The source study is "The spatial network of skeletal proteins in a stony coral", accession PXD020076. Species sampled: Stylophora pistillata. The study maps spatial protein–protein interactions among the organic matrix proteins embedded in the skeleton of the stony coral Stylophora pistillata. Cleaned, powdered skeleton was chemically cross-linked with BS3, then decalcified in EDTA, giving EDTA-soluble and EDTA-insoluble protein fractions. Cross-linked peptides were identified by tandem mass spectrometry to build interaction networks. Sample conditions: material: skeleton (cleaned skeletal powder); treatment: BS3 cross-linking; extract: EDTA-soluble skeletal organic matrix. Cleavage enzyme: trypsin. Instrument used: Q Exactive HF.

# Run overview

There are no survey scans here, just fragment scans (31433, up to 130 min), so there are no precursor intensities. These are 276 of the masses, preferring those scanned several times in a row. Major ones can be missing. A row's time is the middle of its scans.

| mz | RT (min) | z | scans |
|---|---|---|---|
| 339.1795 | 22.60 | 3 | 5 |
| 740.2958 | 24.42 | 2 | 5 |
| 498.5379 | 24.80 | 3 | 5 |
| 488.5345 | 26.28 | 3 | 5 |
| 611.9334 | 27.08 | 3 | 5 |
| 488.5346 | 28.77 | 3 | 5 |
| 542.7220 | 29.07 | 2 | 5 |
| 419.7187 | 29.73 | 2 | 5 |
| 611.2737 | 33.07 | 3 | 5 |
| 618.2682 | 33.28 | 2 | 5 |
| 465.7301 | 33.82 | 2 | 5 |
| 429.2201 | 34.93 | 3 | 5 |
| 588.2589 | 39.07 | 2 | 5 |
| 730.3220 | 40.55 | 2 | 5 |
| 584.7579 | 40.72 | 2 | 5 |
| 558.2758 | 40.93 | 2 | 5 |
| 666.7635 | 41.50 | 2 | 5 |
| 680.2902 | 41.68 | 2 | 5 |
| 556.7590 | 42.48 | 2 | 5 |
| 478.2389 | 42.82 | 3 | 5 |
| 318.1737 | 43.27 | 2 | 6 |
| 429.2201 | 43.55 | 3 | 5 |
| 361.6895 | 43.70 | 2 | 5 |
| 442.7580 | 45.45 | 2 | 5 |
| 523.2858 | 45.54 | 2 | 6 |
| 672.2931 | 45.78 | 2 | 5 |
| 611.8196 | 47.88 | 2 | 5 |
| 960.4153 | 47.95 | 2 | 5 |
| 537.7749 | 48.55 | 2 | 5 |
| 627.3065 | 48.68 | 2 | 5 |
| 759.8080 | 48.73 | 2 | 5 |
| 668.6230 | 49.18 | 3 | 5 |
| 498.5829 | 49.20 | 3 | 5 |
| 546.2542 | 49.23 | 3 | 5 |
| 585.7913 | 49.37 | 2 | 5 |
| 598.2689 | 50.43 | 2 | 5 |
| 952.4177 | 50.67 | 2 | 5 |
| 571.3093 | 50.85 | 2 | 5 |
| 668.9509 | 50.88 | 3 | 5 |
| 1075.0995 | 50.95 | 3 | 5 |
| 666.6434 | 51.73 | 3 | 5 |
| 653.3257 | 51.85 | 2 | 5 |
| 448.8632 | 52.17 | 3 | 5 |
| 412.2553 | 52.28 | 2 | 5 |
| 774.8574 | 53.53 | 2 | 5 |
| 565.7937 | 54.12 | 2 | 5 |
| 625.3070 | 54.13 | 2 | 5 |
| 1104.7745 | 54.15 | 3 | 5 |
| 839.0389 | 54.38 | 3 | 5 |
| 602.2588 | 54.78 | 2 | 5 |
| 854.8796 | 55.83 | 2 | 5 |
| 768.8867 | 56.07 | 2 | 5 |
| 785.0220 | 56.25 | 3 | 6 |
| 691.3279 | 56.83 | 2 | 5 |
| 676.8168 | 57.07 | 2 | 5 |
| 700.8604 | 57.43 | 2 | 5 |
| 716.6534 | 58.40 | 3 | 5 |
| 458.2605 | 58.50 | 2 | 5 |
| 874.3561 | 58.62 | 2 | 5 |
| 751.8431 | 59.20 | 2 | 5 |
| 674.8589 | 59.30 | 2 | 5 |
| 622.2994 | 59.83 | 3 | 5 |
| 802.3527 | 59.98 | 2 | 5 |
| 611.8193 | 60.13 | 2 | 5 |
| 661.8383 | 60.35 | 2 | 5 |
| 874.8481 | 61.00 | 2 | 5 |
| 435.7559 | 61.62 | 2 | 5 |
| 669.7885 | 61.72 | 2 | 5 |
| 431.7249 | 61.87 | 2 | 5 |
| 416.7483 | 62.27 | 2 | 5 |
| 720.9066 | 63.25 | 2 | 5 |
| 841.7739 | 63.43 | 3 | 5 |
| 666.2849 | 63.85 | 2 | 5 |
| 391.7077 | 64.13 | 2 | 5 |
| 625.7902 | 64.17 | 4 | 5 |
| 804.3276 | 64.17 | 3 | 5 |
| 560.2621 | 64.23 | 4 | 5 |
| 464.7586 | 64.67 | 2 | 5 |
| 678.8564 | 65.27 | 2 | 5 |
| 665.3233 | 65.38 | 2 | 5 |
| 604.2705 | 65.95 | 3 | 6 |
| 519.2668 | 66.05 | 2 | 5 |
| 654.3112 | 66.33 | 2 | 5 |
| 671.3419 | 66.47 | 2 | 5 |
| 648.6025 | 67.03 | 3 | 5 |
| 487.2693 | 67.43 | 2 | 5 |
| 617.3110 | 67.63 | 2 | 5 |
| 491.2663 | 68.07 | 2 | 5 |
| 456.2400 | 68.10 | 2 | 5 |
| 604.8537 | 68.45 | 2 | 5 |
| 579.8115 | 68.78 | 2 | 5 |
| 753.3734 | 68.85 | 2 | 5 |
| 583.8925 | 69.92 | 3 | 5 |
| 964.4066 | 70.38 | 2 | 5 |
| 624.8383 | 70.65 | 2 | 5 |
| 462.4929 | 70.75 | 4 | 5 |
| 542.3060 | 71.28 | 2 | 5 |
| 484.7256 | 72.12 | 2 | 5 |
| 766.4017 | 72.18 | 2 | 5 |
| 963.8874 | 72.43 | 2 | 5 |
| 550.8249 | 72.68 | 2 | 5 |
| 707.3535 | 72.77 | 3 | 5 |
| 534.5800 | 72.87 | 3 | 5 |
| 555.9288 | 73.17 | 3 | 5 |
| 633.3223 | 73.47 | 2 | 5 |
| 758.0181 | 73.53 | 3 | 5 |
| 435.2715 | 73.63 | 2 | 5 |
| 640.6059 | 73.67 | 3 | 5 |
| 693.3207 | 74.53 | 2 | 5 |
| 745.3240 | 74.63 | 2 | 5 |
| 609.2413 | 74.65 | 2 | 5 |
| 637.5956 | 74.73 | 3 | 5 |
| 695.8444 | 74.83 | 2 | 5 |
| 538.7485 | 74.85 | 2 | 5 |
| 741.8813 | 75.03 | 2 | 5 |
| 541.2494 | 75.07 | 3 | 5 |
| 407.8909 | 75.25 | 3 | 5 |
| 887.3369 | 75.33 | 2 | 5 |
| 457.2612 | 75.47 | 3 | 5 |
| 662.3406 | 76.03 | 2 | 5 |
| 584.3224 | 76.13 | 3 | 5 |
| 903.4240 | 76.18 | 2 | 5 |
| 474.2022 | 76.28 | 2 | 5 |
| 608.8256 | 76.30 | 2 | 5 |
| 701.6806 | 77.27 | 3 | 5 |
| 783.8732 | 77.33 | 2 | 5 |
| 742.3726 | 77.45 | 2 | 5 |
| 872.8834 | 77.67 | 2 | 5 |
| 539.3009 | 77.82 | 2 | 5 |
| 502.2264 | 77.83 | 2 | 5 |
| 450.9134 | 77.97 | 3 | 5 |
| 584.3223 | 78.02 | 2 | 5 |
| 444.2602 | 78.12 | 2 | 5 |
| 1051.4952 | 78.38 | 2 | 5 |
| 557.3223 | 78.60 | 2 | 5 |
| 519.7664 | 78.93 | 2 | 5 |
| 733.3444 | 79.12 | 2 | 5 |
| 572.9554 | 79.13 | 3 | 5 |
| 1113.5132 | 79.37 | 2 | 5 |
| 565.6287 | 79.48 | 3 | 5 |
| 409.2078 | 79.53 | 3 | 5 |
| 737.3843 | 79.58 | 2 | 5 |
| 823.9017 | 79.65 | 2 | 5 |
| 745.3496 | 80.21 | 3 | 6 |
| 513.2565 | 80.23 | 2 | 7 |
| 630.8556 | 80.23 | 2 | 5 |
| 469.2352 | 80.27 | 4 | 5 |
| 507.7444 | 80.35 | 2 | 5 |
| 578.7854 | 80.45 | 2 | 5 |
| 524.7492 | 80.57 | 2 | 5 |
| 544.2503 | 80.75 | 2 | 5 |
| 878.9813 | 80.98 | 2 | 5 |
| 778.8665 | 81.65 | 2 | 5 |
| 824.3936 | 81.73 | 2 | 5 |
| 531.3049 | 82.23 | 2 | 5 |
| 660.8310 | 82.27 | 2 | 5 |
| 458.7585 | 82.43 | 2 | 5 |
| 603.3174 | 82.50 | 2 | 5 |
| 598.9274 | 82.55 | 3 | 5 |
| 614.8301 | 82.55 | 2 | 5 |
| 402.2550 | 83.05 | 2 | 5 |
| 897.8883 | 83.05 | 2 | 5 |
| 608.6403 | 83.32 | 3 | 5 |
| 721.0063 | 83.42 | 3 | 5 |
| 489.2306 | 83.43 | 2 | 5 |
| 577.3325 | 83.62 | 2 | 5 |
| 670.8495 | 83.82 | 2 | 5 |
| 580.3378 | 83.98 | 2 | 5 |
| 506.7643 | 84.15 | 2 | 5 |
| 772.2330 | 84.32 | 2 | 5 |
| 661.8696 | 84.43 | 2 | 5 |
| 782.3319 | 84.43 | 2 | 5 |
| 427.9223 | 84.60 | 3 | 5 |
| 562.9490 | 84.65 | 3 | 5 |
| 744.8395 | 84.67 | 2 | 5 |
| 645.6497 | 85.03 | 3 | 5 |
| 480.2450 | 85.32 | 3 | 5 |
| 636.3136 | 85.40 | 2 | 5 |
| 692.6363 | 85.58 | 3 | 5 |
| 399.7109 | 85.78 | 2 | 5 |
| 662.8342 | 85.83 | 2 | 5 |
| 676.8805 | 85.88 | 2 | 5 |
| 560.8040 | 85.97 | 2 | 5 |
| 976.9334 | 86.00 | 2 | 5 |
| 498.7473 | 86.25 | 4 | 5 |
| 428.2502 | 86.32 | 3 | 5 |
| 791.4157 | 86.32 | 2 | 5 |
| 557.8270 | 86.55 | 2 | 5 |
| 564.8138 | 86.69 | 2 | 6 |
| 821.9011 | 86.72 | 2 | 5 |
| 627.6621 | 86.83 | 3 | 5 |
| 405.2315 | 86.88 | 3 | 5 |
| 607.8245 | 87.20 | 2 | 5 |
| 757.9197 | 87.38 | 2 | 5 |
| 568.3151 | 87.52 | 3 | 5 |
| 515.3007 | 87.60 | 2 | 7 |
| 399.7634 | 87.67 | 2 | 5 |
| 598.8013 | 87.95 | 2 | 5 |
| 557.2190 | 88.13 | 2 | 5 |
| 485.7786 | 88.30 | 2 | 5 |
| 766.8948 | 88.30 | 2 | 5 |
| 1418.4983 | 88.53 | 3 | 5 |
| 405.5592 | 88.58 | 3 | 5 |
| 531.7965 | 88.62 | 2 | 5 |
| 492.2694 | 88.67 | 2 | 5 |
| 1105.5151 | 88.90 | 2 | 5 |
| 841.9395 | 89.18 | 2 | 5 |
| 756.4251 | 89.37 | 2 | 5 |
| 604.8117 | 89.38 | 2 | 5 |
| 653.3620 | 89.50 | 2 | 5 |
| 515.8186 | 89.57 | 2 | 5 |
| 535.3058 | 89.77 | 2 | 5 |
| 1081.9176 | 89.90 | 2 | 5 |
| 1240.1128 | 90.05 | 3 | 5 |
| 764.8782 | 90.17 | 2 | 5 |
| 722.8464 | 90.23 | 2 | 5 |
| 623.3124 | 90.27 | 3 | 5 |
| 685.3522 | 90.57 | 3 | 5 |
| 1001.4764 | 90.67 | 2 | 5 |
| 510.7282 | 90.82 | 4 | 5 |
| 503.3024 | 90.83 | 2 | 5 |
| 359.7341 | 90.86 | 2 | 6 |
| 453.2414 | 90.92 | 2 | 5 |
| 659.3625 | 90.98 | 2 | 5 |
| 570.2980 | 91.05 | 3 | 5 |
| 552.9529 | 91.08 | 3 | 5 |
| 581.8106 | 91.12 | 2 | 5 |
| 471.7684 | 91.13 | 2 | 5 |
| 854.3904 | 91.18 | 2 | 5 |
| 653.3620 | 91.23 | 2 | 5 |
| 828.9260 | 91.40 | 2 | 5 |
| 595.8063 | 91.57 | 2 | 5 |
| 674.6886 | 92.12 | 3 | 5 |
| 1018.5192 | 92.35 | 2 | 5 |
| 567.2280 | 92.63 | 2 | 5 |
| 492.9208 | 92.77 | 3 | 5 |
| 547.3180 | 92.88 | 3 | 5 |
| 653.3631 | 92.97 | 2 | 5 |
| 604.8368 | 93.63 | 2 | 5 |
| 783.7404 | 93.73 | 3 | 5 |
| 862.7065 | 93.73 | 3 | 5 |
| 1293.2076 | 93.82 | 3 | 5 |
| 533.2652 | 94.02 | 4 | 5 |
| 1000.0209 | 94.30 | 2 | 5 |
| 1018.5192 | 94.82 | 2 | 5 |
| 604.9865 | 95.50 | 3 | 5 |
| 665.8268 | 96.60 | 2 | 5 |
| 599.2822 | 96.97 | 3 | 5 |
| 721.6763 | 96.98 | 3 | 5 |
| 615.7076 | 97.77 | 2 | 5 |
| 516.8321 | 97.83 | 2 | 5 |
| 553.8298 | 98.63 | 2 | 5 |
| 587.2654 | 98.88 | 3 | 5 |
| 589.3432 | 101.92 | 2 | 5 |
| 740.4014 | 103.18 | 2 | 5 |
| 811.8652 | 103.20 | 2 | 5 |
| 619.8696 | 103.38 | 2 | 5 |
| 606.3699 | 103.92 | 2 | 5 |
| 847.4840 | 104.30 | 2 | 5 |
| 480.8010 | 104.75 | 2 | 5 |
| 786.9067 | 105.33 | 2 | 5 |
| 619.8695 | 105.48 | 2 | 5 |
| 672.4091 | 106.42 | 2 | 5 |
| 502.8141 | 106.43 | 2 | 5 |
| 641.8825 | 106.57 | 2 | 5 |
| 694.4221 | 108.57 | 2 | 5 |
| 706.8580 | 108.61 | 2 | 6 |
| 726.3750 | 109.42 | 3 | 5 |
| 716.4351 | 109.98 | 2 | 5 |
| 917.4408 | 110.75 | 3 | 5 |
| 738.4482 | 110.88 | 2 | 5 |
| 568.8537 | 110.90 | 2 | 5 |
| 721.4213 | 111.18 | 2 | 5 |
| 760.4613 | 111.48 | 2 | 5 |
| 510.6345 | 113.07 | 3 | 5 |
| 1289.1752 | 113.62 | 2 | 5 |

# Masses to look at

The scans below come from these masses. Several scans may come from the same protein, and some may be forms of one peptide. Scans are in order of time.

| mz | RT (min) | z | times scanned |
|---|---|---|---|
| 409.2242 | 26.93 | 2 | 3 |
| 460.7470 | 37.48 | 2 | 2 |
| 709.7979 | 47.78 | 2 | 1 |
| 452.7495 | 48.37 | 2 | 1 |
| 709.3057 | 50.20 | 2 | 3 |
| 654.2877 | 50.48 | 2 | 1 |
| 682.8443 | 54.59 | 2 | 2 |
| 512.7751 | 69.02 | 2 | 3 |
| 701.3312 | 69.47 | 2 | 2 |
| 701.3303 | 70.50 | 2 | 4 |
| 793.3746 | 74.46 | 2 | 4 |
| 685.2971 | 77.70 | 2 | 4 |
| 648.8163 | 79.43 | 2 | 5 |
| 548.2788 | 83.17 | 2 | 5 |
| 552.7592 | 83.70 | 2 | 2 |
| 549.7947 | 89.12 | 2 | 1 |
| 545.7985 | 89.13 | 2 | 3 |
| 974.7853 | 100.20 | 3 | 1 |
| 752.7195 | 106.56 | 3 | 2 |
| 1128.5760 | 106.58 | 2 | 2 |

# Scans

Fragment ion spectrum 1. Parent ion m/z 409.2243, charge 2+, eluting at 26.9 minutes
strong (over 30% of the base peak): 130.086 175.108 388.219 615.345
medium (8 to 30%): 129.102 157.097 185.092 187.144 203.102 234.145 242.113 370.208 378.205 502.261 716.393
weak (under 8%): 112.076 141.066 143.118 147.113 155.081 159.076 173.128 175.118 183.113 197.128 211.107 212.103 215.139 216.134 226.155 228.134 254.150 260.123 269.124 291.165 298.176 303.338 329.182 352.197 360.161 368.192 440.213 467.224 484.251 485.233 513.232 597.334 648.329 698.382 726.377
Suggested sequence: TTLNPGSK
How sure: 99%
Protein: Signal peptide, CUB and EGF-like domain-containing protein 1 (Scube1, A0A2B4RTK8)
Annotated peaks:
m/z 147.11: y1
m/z 234.15: y2
m/z 291.17: y3
m/z 388.22: y4
m/z 502.26: y5
m/z 615.35: y6
m/z 716.39: y7
m/z 203.10: b2
m/z 129.10: y1-18
m/z 130.09: y1-17
m/z 216.13: y2-18
m/z 370.21: y4-18
m/z 484.25: y5-18
m/z 485.23: y5-17
m/z 597.33: y6-18
m/z 698.38: y7-18
m/z 185.09: b2-18
m/z 298.18: b3-18
m/z 175.11: a2
m/z 155.08: internal PG
m/z 187.14: internal TL-28
m/z 197.13: internal TL-18
m/z 212.10: internal NP
m/z 215.14: internal TL
m/z 228.13: internal LN
m/z 242.11: internal PGS
m/z 269.12: internal NPG
m/z 329.18: internal TLN

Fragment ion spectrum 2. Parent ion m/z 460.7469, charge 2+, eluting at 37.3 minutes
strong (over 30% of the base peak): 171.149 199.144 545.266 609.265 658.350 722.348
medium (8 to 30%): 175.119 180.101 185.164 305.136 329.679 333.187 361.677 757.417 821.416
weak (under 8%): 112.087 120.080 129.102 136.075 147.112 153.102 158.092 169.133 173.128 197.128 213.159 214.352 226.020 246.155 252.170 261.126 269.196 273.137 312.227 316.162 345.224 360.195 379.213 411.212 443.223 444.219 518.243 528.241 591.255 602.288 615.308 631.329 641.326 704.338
Suggested sequence: VVIM(ox)ESAR
How sure: 98%
Protein: Signal peptide, CUB and EGF-like domain-containing protein 1 (Scube1, A0A2B4RTK8)
Annotated peaks:
m/z 175.12: y1
m/z 246.16: y2
m/z 333.19: y3
m/z 609.27: y5
m/z 305.14: y5^2+
m/z 722.35: y6
m/z 361.68: y6^2+
m/z 821.42: y7
m/z 411.21: y7^2+
m/z 199.14: b2
m/z 312.23: b3
m/z 158.09: y1-17
m/z 316.16: y3-17
m/z 444.22: y4-18
m/z 545.27: y5-64
m/z 591.26: y5-18
m/z 273.14: y5-64^2+
m/z 658.35: y6-64
m/z 704.34: y6-18
m/z 329.68: y6-64^2+
m/z 757.42: y7-64
m/z 379.21: y7-64^2+
m/z 171.15: a2
m/z 185.16: internal VI-28
m/z 213.16: internal VI
m/z 261.13: internal IM(ox)
m/z 360.20: internal VIM(ox)
m/z 112.09: immonium R-17

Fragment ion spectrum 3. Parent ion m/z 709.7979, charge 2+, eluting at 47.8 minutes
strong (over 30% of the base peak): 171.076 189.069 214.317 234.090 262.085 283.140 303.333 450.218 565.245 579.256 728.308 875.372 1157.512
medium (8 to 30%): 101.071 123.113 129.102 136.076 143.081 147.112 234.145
Suggested sequence: C(cam)TPGQFYN(deam)SESK
How sure: 99%
Protein: Signal peptide, CUB and EGF-like domain-containing protein 1 (Scube1, A0A2B4RTK8)
Annotated peaks:
m/z 147.11: y1
m/z 234.15: y2
m/z 450.22: y4
m/z 565.25: y5
m/z 728.31: y6
m/z 875.37: y7
m/z 1157.51: y10
m/z 579.26: y10^2+
m/z 262.09: b2
m/z 129.10: y1-18
m/z 234.09: a2
m/z 283.14: internal PGQ
m/z 101.07: immonium Q
m/z 136.08: immonium Y

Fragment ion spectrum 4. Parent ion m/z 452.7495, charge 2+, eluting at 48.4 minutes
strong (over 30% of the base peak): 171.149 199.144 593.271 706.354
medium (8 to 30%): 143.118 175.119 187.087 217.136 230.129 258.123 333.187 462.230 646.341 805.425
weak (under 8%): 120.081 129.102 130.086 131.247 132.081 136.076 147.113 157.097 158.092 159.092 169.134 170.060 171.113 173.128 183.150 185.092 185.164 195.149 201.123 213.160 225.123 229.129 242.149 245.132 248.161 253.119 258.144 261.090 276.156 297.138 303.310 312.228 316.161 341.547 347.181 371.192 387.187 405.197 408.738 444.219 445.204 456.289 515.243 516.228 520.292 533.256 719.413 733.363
Against scan 2, this peptide measures about 15.99 Da lighter. Recurring here: that scan's b2, b3, y1 and y3. Moved by the same mass, divided by the ion's charge: that scan's y5 to 593.27, y5^2+ to 297.14, y6 to 706.35, y7 to 805.43.
Suggested sequence: VVIMESAR
How sure: 99%
Protein: Signal peptide, CUB and EGF-like domain-containing protein 1 (Scube1, A0A2B4RTK8)
Annotated peaks:
m/z 175.12: y1
m/z 333.19: y3
m/z 462.23: y4
m/z 593.27: y5
m/z 297.14: y5^2+
m/z 706.35: y6
m/z 805.43: y7
m/z 199.14: b2
m/z 312.23: b3
m/z 158.09: y1-17
m/z 229.13: y2-17
m/z 316.16: y3-17
m/z 444.22: y4-18
m/z 445.20: y4-17
m/z 171.15: a2
m/z 185.16: internal VI-28
m/z 213.16: internal VI
m/z 217.14: internal IM-28
m/z 245.13: internal IM
m/z 261.09: internal ME

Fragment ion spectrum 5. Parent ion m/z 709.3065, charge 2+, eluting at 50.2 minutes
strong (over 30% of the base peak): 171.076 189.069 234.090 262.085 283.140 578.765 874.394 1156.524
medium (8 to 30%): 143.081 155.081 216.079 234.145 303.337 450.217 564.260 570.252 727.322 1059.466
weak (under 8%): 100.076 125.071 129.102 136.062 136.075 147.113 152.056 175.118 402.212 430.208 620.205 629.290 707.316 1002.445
Against scan 3, this peptide measures about 0.98 Da lighter. Shared peaks include scan 3's b2, y1, y2 and y4. Shifted by that mass, divided by the ion's charge: that scan's y5 to 564.26, y6 to 727.32, y7 to 874.39, y10 to 1156.52, y10^2+ to 578.77.
Suggested sequence: C(cam)TPGQFYNSESK
How sure: 99%
Protein: Signal peptide, CUB and EGF-like domain-containing protein 1 (Scube1, A0A2B4RTK8)
Annotated peaks:
m/z 147.11: y1
m/z 234.15: y2
m/z 450.22: y4
m/z 564.26: y5
m/z 727.32: y6
m/z 874.39: y7
m/z 1002.45: y8
m/z 1059.47: y9
m/z 1156.52: y10
m/z 578.77: y10^2+
m/z 629.29: y11^2+
m/z 262.09: b2
m/z 129.10: y1-18
m/z 570.25: y10-17^2+
m/z 234.09: a2
m/z 155.08: internal PG
m/z 283.14: internal PGQ
m/z 430.21: internal PGQF
m/z 707.32: internal PGQFYN
m/z 136.08: immonium Y

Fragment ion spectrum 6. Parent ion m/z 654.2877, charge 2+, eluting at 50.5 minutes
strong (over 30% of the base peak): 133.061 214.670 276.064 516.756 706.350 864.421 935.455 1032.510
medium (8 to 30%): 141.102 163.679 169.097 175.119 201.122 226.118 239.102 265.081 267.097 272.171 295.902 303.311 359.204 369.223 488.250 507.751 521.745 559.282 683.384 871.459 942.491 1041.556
Suggested sequence: DC(cam)PAGTFAESPR
How sure: 99%
Protein: CAP-Gly domain-containing linker protein 1 (CLIP1, A0A2B4SBR6)
Annotated peaks:
m/z 175.12: y1
m/z 272.17: y2
m/z 359.20: y3
m/z 488.25: y4
m/z 559.28: y5
m/z 706.35: y6
m/z 864.42: y8
m/z 935.46: y9
m/z 1032.51: y10
m/z 516.76: y10^2+
m/z 276.06: b2
m/z 507.75: y10-18^2+
m/z 141.10: internal PA-28
m/z 169.10: internal PA
m/z 226.12: internal PAG

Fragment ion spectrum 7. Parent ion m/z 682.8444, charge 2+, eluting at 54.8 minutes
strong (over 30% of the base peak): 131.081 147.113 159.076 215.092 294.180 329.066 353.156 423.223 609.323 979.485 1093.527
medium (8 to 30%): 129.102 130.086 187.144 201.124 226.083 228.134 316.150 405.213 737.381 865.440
Suggested sequence: SALNNQQSVEFK
How sure: 99%
Protein: Neural cell adhesion molecule 1 (Ncam1, A0A2B4RIX6)
Annotated peaks:
m/z 147.11: y1
m/z 294.18: y2
m/z 423.22: y3
m/z 609.32: y5
m/z 737.38: y6
m/z 865.44: y7
m/z 979.49: y8
m/z 1093.53: y9
m/z 159.08: b2
m/z 129.10: y1-18
m/z 130.09: y1-17
m/z 405.21: y3-18
m/z 131.08: a2
m/z 228.13: internal LN
m/z 316.15: internal SVE

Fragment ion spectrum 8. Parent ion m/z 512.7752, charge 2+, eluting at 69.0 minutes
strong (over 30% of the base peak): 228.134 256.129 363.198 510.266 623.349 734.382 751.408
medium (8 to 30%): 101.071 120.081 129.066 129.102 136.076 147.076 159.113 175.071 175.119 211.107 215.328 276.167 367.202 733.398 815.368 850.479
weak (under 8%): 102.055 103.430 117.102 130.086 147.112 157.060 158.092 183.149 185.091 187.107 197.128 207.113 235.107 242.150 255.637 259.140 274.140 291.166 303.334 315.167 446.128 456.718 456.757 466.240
Suggested sequence: SSVQLFSTR
How sure: 99%
Protein: Frizzled-4 (Fzd4, A0A2B4SXW0)
Annotated peaks:
m/z 175.12: y1
m/z 276.17: y2
m/z 363.20: y3
m/z 510.27: y4
m/z 255.64: y4^2+
m/z 623.35: y5
m/z 751.41: y6
m/z 850.48: y7
m/z 175.07: b2
m/z 274.14: b3
m/z 158.09: y1-17
m/z 259.14: y2-17
m/z 733.40: y6-18
m/z 734.38: y6-17
m/z 367.20: y6-18^2+
m/z 157.06: b2-18
m/z 256.13: b3-18
m/z 147.08: a2
m/z 159.11: internal SV-28
m/z 187.11: internal SV
m/z 207.11: internal FS-28
m/z 228.13: internal VQ
m/z 235.11: internal FS
m/z 242.15: internal QL
m/z 315.17: internal SVQ
m/z 101.07: immonium Q
m/z 120.08: immonium F

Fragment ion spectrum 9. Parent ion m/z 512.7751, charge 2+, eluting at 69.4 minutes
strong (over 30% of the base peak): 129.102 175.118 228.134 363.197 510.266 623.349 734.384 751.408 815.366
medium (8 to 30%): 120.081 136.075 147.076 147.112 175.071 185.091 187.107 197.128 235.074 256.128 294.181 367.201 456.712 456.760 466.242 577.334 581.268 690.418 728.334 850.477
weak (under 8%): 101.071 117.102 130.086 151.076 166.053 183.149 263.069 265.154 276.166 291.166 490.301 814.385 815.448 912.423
Same precursor as scan 8 and at about the same time. The peaks in common include that scan's b2, y1, y2, y3, y4, y5, y6 and y7.
Suggested sequence: SSVQLFSTR
How sure: 99%
Protein: Frizzled-4 (Fzd4, A0A2B4SXW0)
Annotated peaks:
m/z 175.12: y1
m/z 276.17: y2
m/z 363.20: y3
m/z 510.27: y4
m/z 623.35: y5
m/z 751.41: y6
m/z 850.48: y7
m/z 175.07: b2
m/z 734.38: y6-17
m/z 367.20: y6-18^2+
m/z 256.13: b3-18
m/z 147.08: a2
m/z 187.11: internal SV
m/z 228.13: internal VQ
m/z 101.07: immonium Q
m/z 120.08: immonium F

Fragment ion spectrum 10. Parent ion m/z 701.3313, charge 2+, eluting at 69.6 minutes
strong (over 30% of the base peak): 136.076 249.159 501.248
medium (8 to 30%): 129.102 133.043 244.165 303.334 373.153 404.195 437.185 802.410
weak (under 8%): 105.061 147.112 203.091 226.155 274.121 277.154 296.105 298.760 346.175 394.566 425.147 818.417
Suggested sequence: YLC(cam)YTTVPPC(cam)K
How sure: 99%
Protein: Frizzled-4 (Fzd4, A0A2B4SXW0)
Annotated peaks:
m/z 147.11: y1
m/z 404.20: y3
m/z 501.25: y4
m/z 802.41: y7
m/z 277.15: b2
m/z 437.19: b3
m/z 129.10: y1-18
m/z 249.16: a2
m/z 274.12: internal LC(cam)
m/z 425.15: internal C(cam)YT
m/z 133.04: immonium C(cam)
m/z 136.08: immonium Y

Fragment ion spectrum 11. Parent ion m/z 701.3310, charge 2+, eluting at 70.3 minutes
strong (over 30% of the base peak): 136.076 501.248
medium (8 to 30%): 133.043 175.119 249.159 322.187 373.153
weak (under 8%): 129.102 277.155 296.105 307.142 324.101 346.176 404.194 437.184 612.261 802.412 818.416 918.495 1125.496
The same precursor as scan 10. Recurring here: that scan's b2, b3, y3, y4 and y7.
Suggested sequence: YLC(cam)YTTVPPC(cam)K
How sure: 99%
Protein: Frizzled-4 (Fzd4, A0A2B4SXW0)
Annotated peaks:
m/z 307.14: y2
m/z 404.19: y3
m/z 501.25: y4
m/z 802.41: y7
m/z 1125.50: y9
m/z 277.16: b2
m/z 437.18: b3
m/z 129.10: y1-18
m/z 249.16: a2
m/z 296.11: internal C(cam)Y-28
m/z 324.10: internal C(cam)Y
m/z 133.04: immonium C(cam)
m/z 136.08: immonium Y

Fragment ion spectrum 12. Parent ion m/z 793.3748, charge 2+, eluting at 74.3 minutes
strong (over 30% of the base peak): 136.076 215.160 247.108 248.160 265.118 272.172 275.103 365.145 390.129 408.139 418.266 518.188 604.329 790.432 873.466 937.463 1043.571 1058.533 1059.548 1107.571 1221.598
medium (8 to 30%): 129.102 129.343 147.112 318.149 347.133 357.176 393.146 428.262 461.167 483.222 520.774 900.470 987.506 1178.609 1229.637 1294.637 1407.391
Suggested sequence: EYDAGIM(ox)SVGEGITK
How sure: 99%
Protein: DBH-like monooxygenase protein 1 (Moxd1, A0A2B4RED0)
Annotated peaks:
m/z 147.11: y1
m/z 248.16: y2
m/z 418.27: y4
m/z 604.33: y6
m/z 790.43: y8
m/z 937.46: y9
m/z 1107.57: y11
m/z 1178.61: y12
m/z 408.14: b3
m/z 129.10: y1-18
m/z 873.47: y9-64
m/z 1043.57: y11-64
m/z 1229.64: y13-64
m/z 275.10: b2-18
m/z 390.13: b3-18
m/z 461.17: b4-18
m/z 518.19: b5-18
m/z 265.12: a2
m/z 318.15: internal GIM(ox)
m/z 357.18: internal DAGI
m/z 136.08: immonium Y

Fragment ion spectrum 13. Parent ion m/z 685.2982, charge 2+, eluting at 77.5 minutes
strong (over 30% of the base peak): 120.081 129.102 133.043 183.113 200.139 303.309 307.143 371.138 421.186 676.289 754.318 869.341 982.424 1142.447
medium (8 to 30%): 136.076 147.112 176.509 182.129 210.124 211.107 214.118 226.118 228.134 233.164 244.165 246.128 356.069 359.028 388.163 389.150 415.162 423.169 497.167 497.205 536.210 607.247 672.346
Suggested sequence: QVC(cam)LDFADNC(cam)K
How sure: 99%
Protein: Frizzled-4 (Fzd4, A0A2B4SXW0)
Annotated peaks:
m/z 147.11: y1
m/z 307.14: y2
m/z 421.19: y3
m/z 536.21: y4
m/z 607.25: y5
m/z 754.32: y6
m/z 869.34: y7
m/z 982.42: y8
m/z 1142.45: y9
m/z 228.13: b2
m/z 388.16: b3
m/z 129.10: y1-18
m/z 210.12: b2-18
m/z 211.11: b2-17
m/z 371.14: b3-17
m/z 200.14: a2
m/z 676.29: prec-18^2+
m/z 389.15: internal C(cam)LD
m/z 120.08: immonium F
m/z 133.04: immonium C(cam)

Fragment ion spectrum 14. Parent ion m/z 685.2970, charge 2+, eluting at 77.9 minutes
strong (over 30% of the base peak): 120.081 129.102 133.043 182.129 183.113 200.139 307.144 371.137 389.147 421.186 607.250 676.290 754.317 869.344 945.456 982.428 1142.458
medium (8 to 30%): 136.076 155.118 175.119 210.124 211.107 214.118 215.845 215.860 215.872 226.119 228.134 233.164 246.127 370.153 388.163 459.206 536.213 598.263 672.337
Same precursor as scan 13 and at about the same time. Recurring here: that scan's y2, y3, y4, y5, y6, y7, y8 and y9.
Suggested sequence: QVC(cam)LDFADNC(cam)K
How sure: 99%
Protein: Frizzled-4 (Fzd4, A0A2B4SXW0)
Annotated peaks:
m/z 307.14: y2
m/z 421.19: y3
m/z 536.21: y4
m/z 607.25: y5
m/z 754.32: y6
m/z 869.34: y7
m/z 982.43: y8
m/z 1142.46: y9
m/z 228.13: b2
m/z 388.16: b3
m/z 129.10: y1-18
m/z 210.12: b2-18
m/z 211.11: b2-17
m/z 370.15: b3-18
m/z 371.14: b3-17
m/z 598.26: b5-18
m/z 200.14: a2
m/z 676.29: prec-18^2+
m/z 389.15: internal C(cam)LD
m/z 120.08: immonium F
m/z 133.04: immonium C(cam)

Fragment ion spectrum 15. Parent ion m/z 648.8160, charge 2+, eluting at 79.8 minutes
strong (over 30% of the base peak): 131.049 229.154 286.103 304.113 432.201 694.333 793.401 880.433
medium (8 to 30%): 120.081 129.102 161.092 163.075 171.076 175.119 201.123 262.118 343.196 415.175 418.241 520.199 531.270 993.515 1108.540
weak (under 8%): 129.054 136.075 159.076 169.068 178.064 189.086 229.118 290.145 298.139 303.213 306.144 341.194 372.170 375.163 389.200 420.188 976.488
Suggested sequence: TSDLSVYVPC(cam)R
How sure: 99%
Protein: Frizzled-4 (Fzd4, A0A2B4SXW0)
Annotated peaks:
m/z 175.12: y1
m/z 432.20: y3
m/z 531.27: y4
m/z 694.33: y5
m/z 793.40: y6
m/z 880.43: y7
m/z 993.52: y8
m/z 1108.54: y9
m/z 189.09: b2
m/z 304.11: b3
m/z 415.18: y3-17
m/z 976.49: y8-17
m/z 171.08: b2-18
m/z 286.10: b3-18
m/z 161.09: a2
m/z 201.12: internal LS
m/z 229.12: internal DL
m/z 136.08: immonium Y

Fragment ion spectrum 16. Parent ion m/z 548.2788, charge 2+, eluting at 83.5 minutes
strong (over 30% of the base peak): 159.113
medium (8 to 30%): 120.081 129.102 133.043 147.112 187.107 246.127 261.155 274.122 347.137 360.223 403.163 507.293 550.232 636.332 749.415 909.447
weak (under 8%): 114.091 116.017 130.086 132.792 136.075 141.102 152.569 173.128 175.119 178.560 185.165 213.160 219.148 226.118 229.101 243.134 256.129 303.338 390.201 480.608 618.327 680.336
Suggested sequence: SVC(cam)LEFVNK
How sure: 99%
Protein: Frizzled-4 (Fzd4, A0A2B4SXW0)
Annotated peaks:
m/z 147.11: y1
m/z 261.16: y2
m/z 360.22: y3
m/z 507.29: y4
m/z 636.33: y5
m/z 749.42: y6
m/z 909.45: y7
m/z 187.11: b2
m/z 347.14: b3
m/z 129.10: y1-18
m/z 130.09: y1-17
m/z 618.33: y5-18
m/z 159.11: a2
m/z 243.13: internal LE
m/z 246.13: internal C(cam)L-28
m/z 274.12: internal C(cam)L
m/z 390.20: internal LEF
m/z 403.16: internal C(cam)LE
m/z 550.23: internal C(cam)LEF
m/z 120.08: immonium F
m/z 133.04: immonium C(cam)

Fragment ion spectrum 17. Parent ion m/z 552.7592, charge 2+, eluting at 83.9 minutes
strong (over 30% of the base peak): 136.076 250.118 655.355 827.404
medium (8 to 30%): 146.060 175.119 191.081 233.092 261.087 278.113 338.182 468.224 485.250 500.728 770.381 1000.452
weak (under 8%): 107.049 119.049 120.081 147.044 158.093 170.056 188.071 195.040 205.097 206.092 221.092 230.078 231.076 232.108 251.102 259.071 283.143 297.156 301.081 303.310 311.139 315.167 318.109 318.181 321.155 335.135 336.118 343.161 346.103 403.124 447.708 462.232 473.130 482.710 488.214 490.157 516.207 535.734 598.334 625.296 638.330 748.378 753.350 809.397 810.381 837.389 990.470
Suggested sequence: none found

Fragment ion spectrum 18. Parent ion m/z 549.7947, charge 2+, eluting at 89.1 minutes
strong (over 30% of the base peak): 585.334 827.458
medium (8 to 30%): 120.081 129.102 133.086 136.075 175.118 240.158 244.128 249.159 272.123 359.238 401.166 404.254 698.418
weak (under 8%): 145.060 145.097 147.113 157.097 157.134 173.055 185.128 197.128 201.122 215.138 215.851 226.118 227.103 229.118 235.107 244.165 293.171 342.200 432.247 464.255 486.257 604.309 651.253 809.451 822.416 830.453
Suggested sequence: N(deam)GVELPEIAR
How sure: 98%
Protein: DBH-like monooxygenase protein 1 (Moxd1, A0A2B4RED0)
Annotated peaks:
m/z 175.12: y1
m/z 359.24: y3
m/z 585.33: y5
m/z 293.17: y5^2+
m/z 698.42: y6
m/z 827.46: y7
m/z 173.06: b2
m/z 272.12: b3
m/z 401.17: b4
m/z 809.45: y7-18
m/z 145.06: a2
m/z 244.13: a3
m/z 129.10: internal GV-28
m/z 157.10: internal GV
m/z 157.13: internal IA-28
m/z 185.13: internal IA
m/z 201.12: internal VE-28
m/z 227.10: internal PE
m/z 229.12: internal VE
m/z 342.20: internal VEL

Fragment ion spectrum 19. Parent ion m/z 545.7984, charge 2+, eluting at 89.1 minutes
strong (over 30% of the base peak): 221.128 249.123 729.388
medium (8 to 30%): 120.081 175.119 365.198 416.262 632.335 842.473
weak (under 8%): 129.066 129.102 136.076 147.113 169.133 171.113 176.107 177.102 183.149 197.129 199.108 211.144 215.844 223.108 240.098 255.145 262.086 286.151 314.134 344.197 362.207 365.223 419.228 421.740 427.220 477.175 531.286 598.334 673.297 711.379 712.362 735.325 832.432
Suggested sequence: TFLPTDLQR
How sure: 99%
Protein: Frizzled-4 (Fzd4, A0A2B4SXW0)
Annotated peaks:
m/z 175.12: y1
m/z 416.26: y3
m/z 531.29: y4
m/z 632.34: y5
m/z 729.39: y6
m/z 365.20: y6^2+
m/z 842.47: y7
m/z 421.74: y7^2+
m/z 249.12: b2
m/z 362.21: b3
m/z 286.15: y2-17
m/z 711.38: y6-18
m/z 712.36: y6-17
m/z 344.20: b3-18
m/z 221.13: a2
m/z 171.11: internal PT-28
m/z 183.15: internal LP-28
m/z 199.11: internal PT
m/z 211.14: internal LP
m/z 314.13: internal PTD
m/z 427.22: internal LPTD
m/z 120.08: immonium F

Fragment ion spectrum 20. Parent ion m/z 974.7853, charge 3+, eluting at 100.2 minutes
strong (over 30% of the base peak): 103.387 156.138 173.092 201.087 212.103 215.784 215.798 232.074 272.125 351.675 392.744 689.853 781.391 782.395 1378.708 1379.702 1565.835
Suggested sequence: AEAC(cam)ASAGYDLTADFPSIDGKPYQM(ox)VK via the M+1 peak
How sure: 60%
Not ruled out: something unlisted - 40%
Protein: Frizzled-4 (Fzd4, A0A2B4SXW0), if the peptide is right
Annotated peaks:
m/z 781.39: y6
m/z 1378.71: y12
m/z 689.85: y12^2+
m/z 201.09: b2
m/z 272.13: b3
m/z 173.09: a2
m/z 782.40: y6 13C
m/z 1379.70: y12 13C

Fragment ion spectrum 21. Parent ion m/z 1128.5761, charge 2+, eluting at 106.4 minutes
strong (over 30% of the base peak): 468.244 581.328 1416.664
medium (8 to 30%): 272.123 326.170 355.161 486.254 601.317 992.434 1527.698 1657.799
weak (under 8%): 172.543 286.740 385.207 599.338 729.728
Suggested sequence: AAELTILQPVIDSGC(cam)SPDIEK
How sure: 90%
Protein: Frizzled-4 (Fzd4, A0A2B4SXW0)
Annotated peaks:
m/z 601.32: y5
m/z 992.43: y9
m/z 1416.66: y13
m/z 1657.80: y15
m/z 272.12: b3
m/z 385.21: b4
m/z 486.25: b5
m/z 599.34: b6
m/z 1527.70: y14-17
m/z 468.24: b5-18
m/z 581.33: b6-18
m/z 326.17: internal PDI

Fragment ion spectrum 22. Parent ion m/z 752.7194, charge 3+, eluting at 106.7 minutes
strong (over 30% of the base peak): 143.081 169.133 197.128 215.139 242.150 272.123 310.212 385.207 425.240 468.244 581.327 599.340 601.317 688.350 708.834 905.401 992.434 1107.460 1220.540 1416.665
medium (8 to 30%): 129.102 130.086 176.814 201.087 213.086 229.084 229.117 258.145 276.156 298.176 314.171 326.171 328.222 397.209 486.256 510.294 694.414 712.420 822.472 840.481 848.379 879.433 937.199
The same neutral mass as scan 21, in a different charge state and at about the same time. The peaks in common include scan 21's b3, b4, b5, b6, y5, y9 and y13.
Suggested sequence: AAELTILQPVIDSGC(cam)SPDIEK
How sure: 99%
Protein: Frizzled-4 (Fzd4, A0A2B4SXW0)
Annotated peaks:
m/z 276.16: y2
m/z 601.32: y5
m/z 688.35: y6
m/z 848.38: y7
m/z 905.40: y8
m/z 992.43: y9
m/z 1107.46: y10
m/z 1220.54: y11
m/z 1416.67: y13
m/z 708.83: y13^2+
m/z 143.08: b2
m/z 272.12: b3
m/z 385.21: b4
m/z 486.26: b5
m/z 599.34: b6
m/z 712.42: b7
m/z 840.48: b8
m/z 129.10: y1-18
m/z 130.09: y1-17
m/z 258.15: y2-18
m/z 468.24: b5-18
m/z 581.33: b6-18
m/z 694.41: b7-18
m/z 822.47: b8-18
m/z 169.13: internal PV-28
m/z 197.13: internal PV
m/z 201.09: internal AE
m/z 213.09: internal PD
m/z 215.14: internal LT
m/z 229.12: internal ID
m/z 242.15: internal LQ
m/z 310.21: internal PVI
m/z 314.17: internal AEL
m/z 326.17: internal PDI
m/z 328.22: internal LTI
m/z 425.24: internal PVID

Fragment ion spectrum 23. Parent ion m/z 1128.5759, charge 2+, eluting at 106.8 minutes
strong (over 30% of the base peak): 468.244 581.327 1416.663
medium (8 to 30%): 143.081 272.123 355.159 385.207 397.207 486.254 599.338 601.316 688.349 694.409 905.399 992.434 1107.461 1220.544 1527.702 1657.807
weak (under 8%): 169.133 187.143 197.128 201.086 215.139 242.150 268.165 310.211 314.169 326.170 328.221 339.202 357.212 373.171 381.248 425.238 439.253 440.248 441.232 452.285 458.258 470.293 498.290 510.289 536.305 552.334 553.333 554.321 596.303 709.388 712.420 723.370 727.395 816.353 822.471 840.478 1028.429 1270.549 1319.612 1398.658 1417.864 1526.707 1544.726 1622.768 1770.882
The same precursor as scan 21 and at about the same time. The peaks in common include that scan's b3, b4, b5, b6, y5, y9, y13 and y15.
Suggested sequence: AAELTILQPVIDSGC(cam)SPDIEK
How sure: 99%
Protein: Frizzled-4 (Fzd4, A0A2B4SXW0)
Annotated peaks:
m/z 601.32: y5
m/z 688.35: y6
m/z 905.40: y8
m/z 992.43: y9
m/z 1107.46: y10
m/z 1220.54: y11
m/z 1319.61: y12
m/z 1416.66: y13
m/z 1544.73: y14
m/z 1657.81: y15
m/z 1770.88: y16
m/z 143.08: b2
m/z 272.12: b3
m/z 385.21: b4
m/z 486.25: b5
m/z 599.34: b6
m/z 712.42: b7
m/z 840.48: b8
m/z 1398.66: y13-18
m/z 1526.71: y14-18
m/z 1527.70: y14-17
m/z 468.24: b5-18
m/z 581.33: b6-18
m/z 694.41: b7-18
m/z 822.47: b8-18
m/z 357.21: a4
m/z 458.26: a5
m/z 169.13: internal PV-28
m/z 187.14: internal LT-28
m/z 197.13: internal PV
m/z 201.09: internal AE
m/z 215.14: internal LT
m/z 242.15: internal LQ
m/z 310.21: internal PVI
m/z 314.17: internal AEL
m/z 326.17: internal PDI
m/z 328.22: internal LTI
m/z 339.20: internal LQP
m/z 373.17: internal IDSG
m/z 425.24: internal PVID
m/z 452.29: internal ILQP

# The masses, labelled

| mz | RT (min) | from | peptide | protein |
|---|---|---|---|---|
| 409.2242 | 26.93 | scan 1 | TTLNPGSK | Scube1 |
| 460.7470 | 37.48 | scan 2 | VVIM(ox)ESAR | Scube1 |
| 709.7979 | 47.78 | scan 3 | C(cam)TPGQFYN(deam)SESK | Scube1 |
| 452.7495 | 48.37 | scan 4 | VVIMESAR | Scube1 |
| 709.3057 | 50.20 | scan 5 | C(cam)TPGQFYNSESK | Scube1 |
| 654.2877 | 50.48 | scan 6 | DC(cam)PAGTFAESPR | CLIP1 |
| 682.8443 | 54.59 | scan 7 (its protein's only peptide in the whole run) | SALNNQQSVEFK | Ncam1 (rests on one peptide) |
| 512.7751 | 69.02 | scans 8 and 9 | SSVQLFSTR | Fzd4 |
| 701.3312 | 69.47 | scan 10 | YLC(cam)YTTVPPC(cam)K | Fzd4 |
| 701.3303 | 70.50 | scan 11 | YLC(cam)YTTVPPC(cam)K | Fzd4 |
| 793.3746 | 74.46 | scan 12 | EYDAGIM(ox)SVGEGITK | Moxd1 |
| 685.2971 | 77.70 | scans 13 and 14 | QVC(cam)LDFADNC(cam)K | Fzd4 |
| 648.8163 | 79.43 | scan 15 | TSDLSVYVPC(cam)R | Fzd4 |
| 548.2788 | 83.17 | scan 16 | SVC(cam)LEFVNK | Fzd4 |
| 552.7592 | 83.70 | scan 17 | unlabelled | - |
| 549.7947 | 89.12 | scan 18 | N(deam)GVELPEIAR | Moxd1 |
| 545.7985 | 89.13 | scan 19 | TFLPTDLQR | Fzd4 |
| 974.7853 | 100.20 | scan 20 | AEAC(cam)ASAGYDLTADFPSIDGKPYQM(ox)VK via the M+1 peak (uncertain) | Fzd4, if the peptide is right |
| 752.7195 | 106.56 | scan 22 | AAELTILQPVIDSGC(cam)SPDIEK | Fzd4 |
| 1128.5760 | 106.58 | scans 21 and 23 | AAELTILQPVIDSGC(cam)SPDIEK | Fzd4 |

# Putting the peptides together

- Scans 1, 2, 3, 4 and 5: 3 peptides of Signal peptide, CUB and EGF-like domain-containing protein 1 (Scube1, A0A2B4RTK8). These scans cover residues 68-75, 537-548 and 575-582 of its 1257 residues.
- Scans 8, 9, 10, 11, 13, 14, 15, 16, 19, 21, 22 and 23: 7 peptides of Frizzled-4 (Fzd4, A0A2B4SXW0). These scans cover residues 358-368, 407-415, 435-464, 625-633 and 681-702 of its 1316 residues. Scan 20 may belong here too.
- Scans 12 and 18: 2 peptides of DBH-like monooxygenase protein 1 (Moxd1, A0A2B4RED0). These scans cover residues 338-352 and 411-420 of its 604 residues.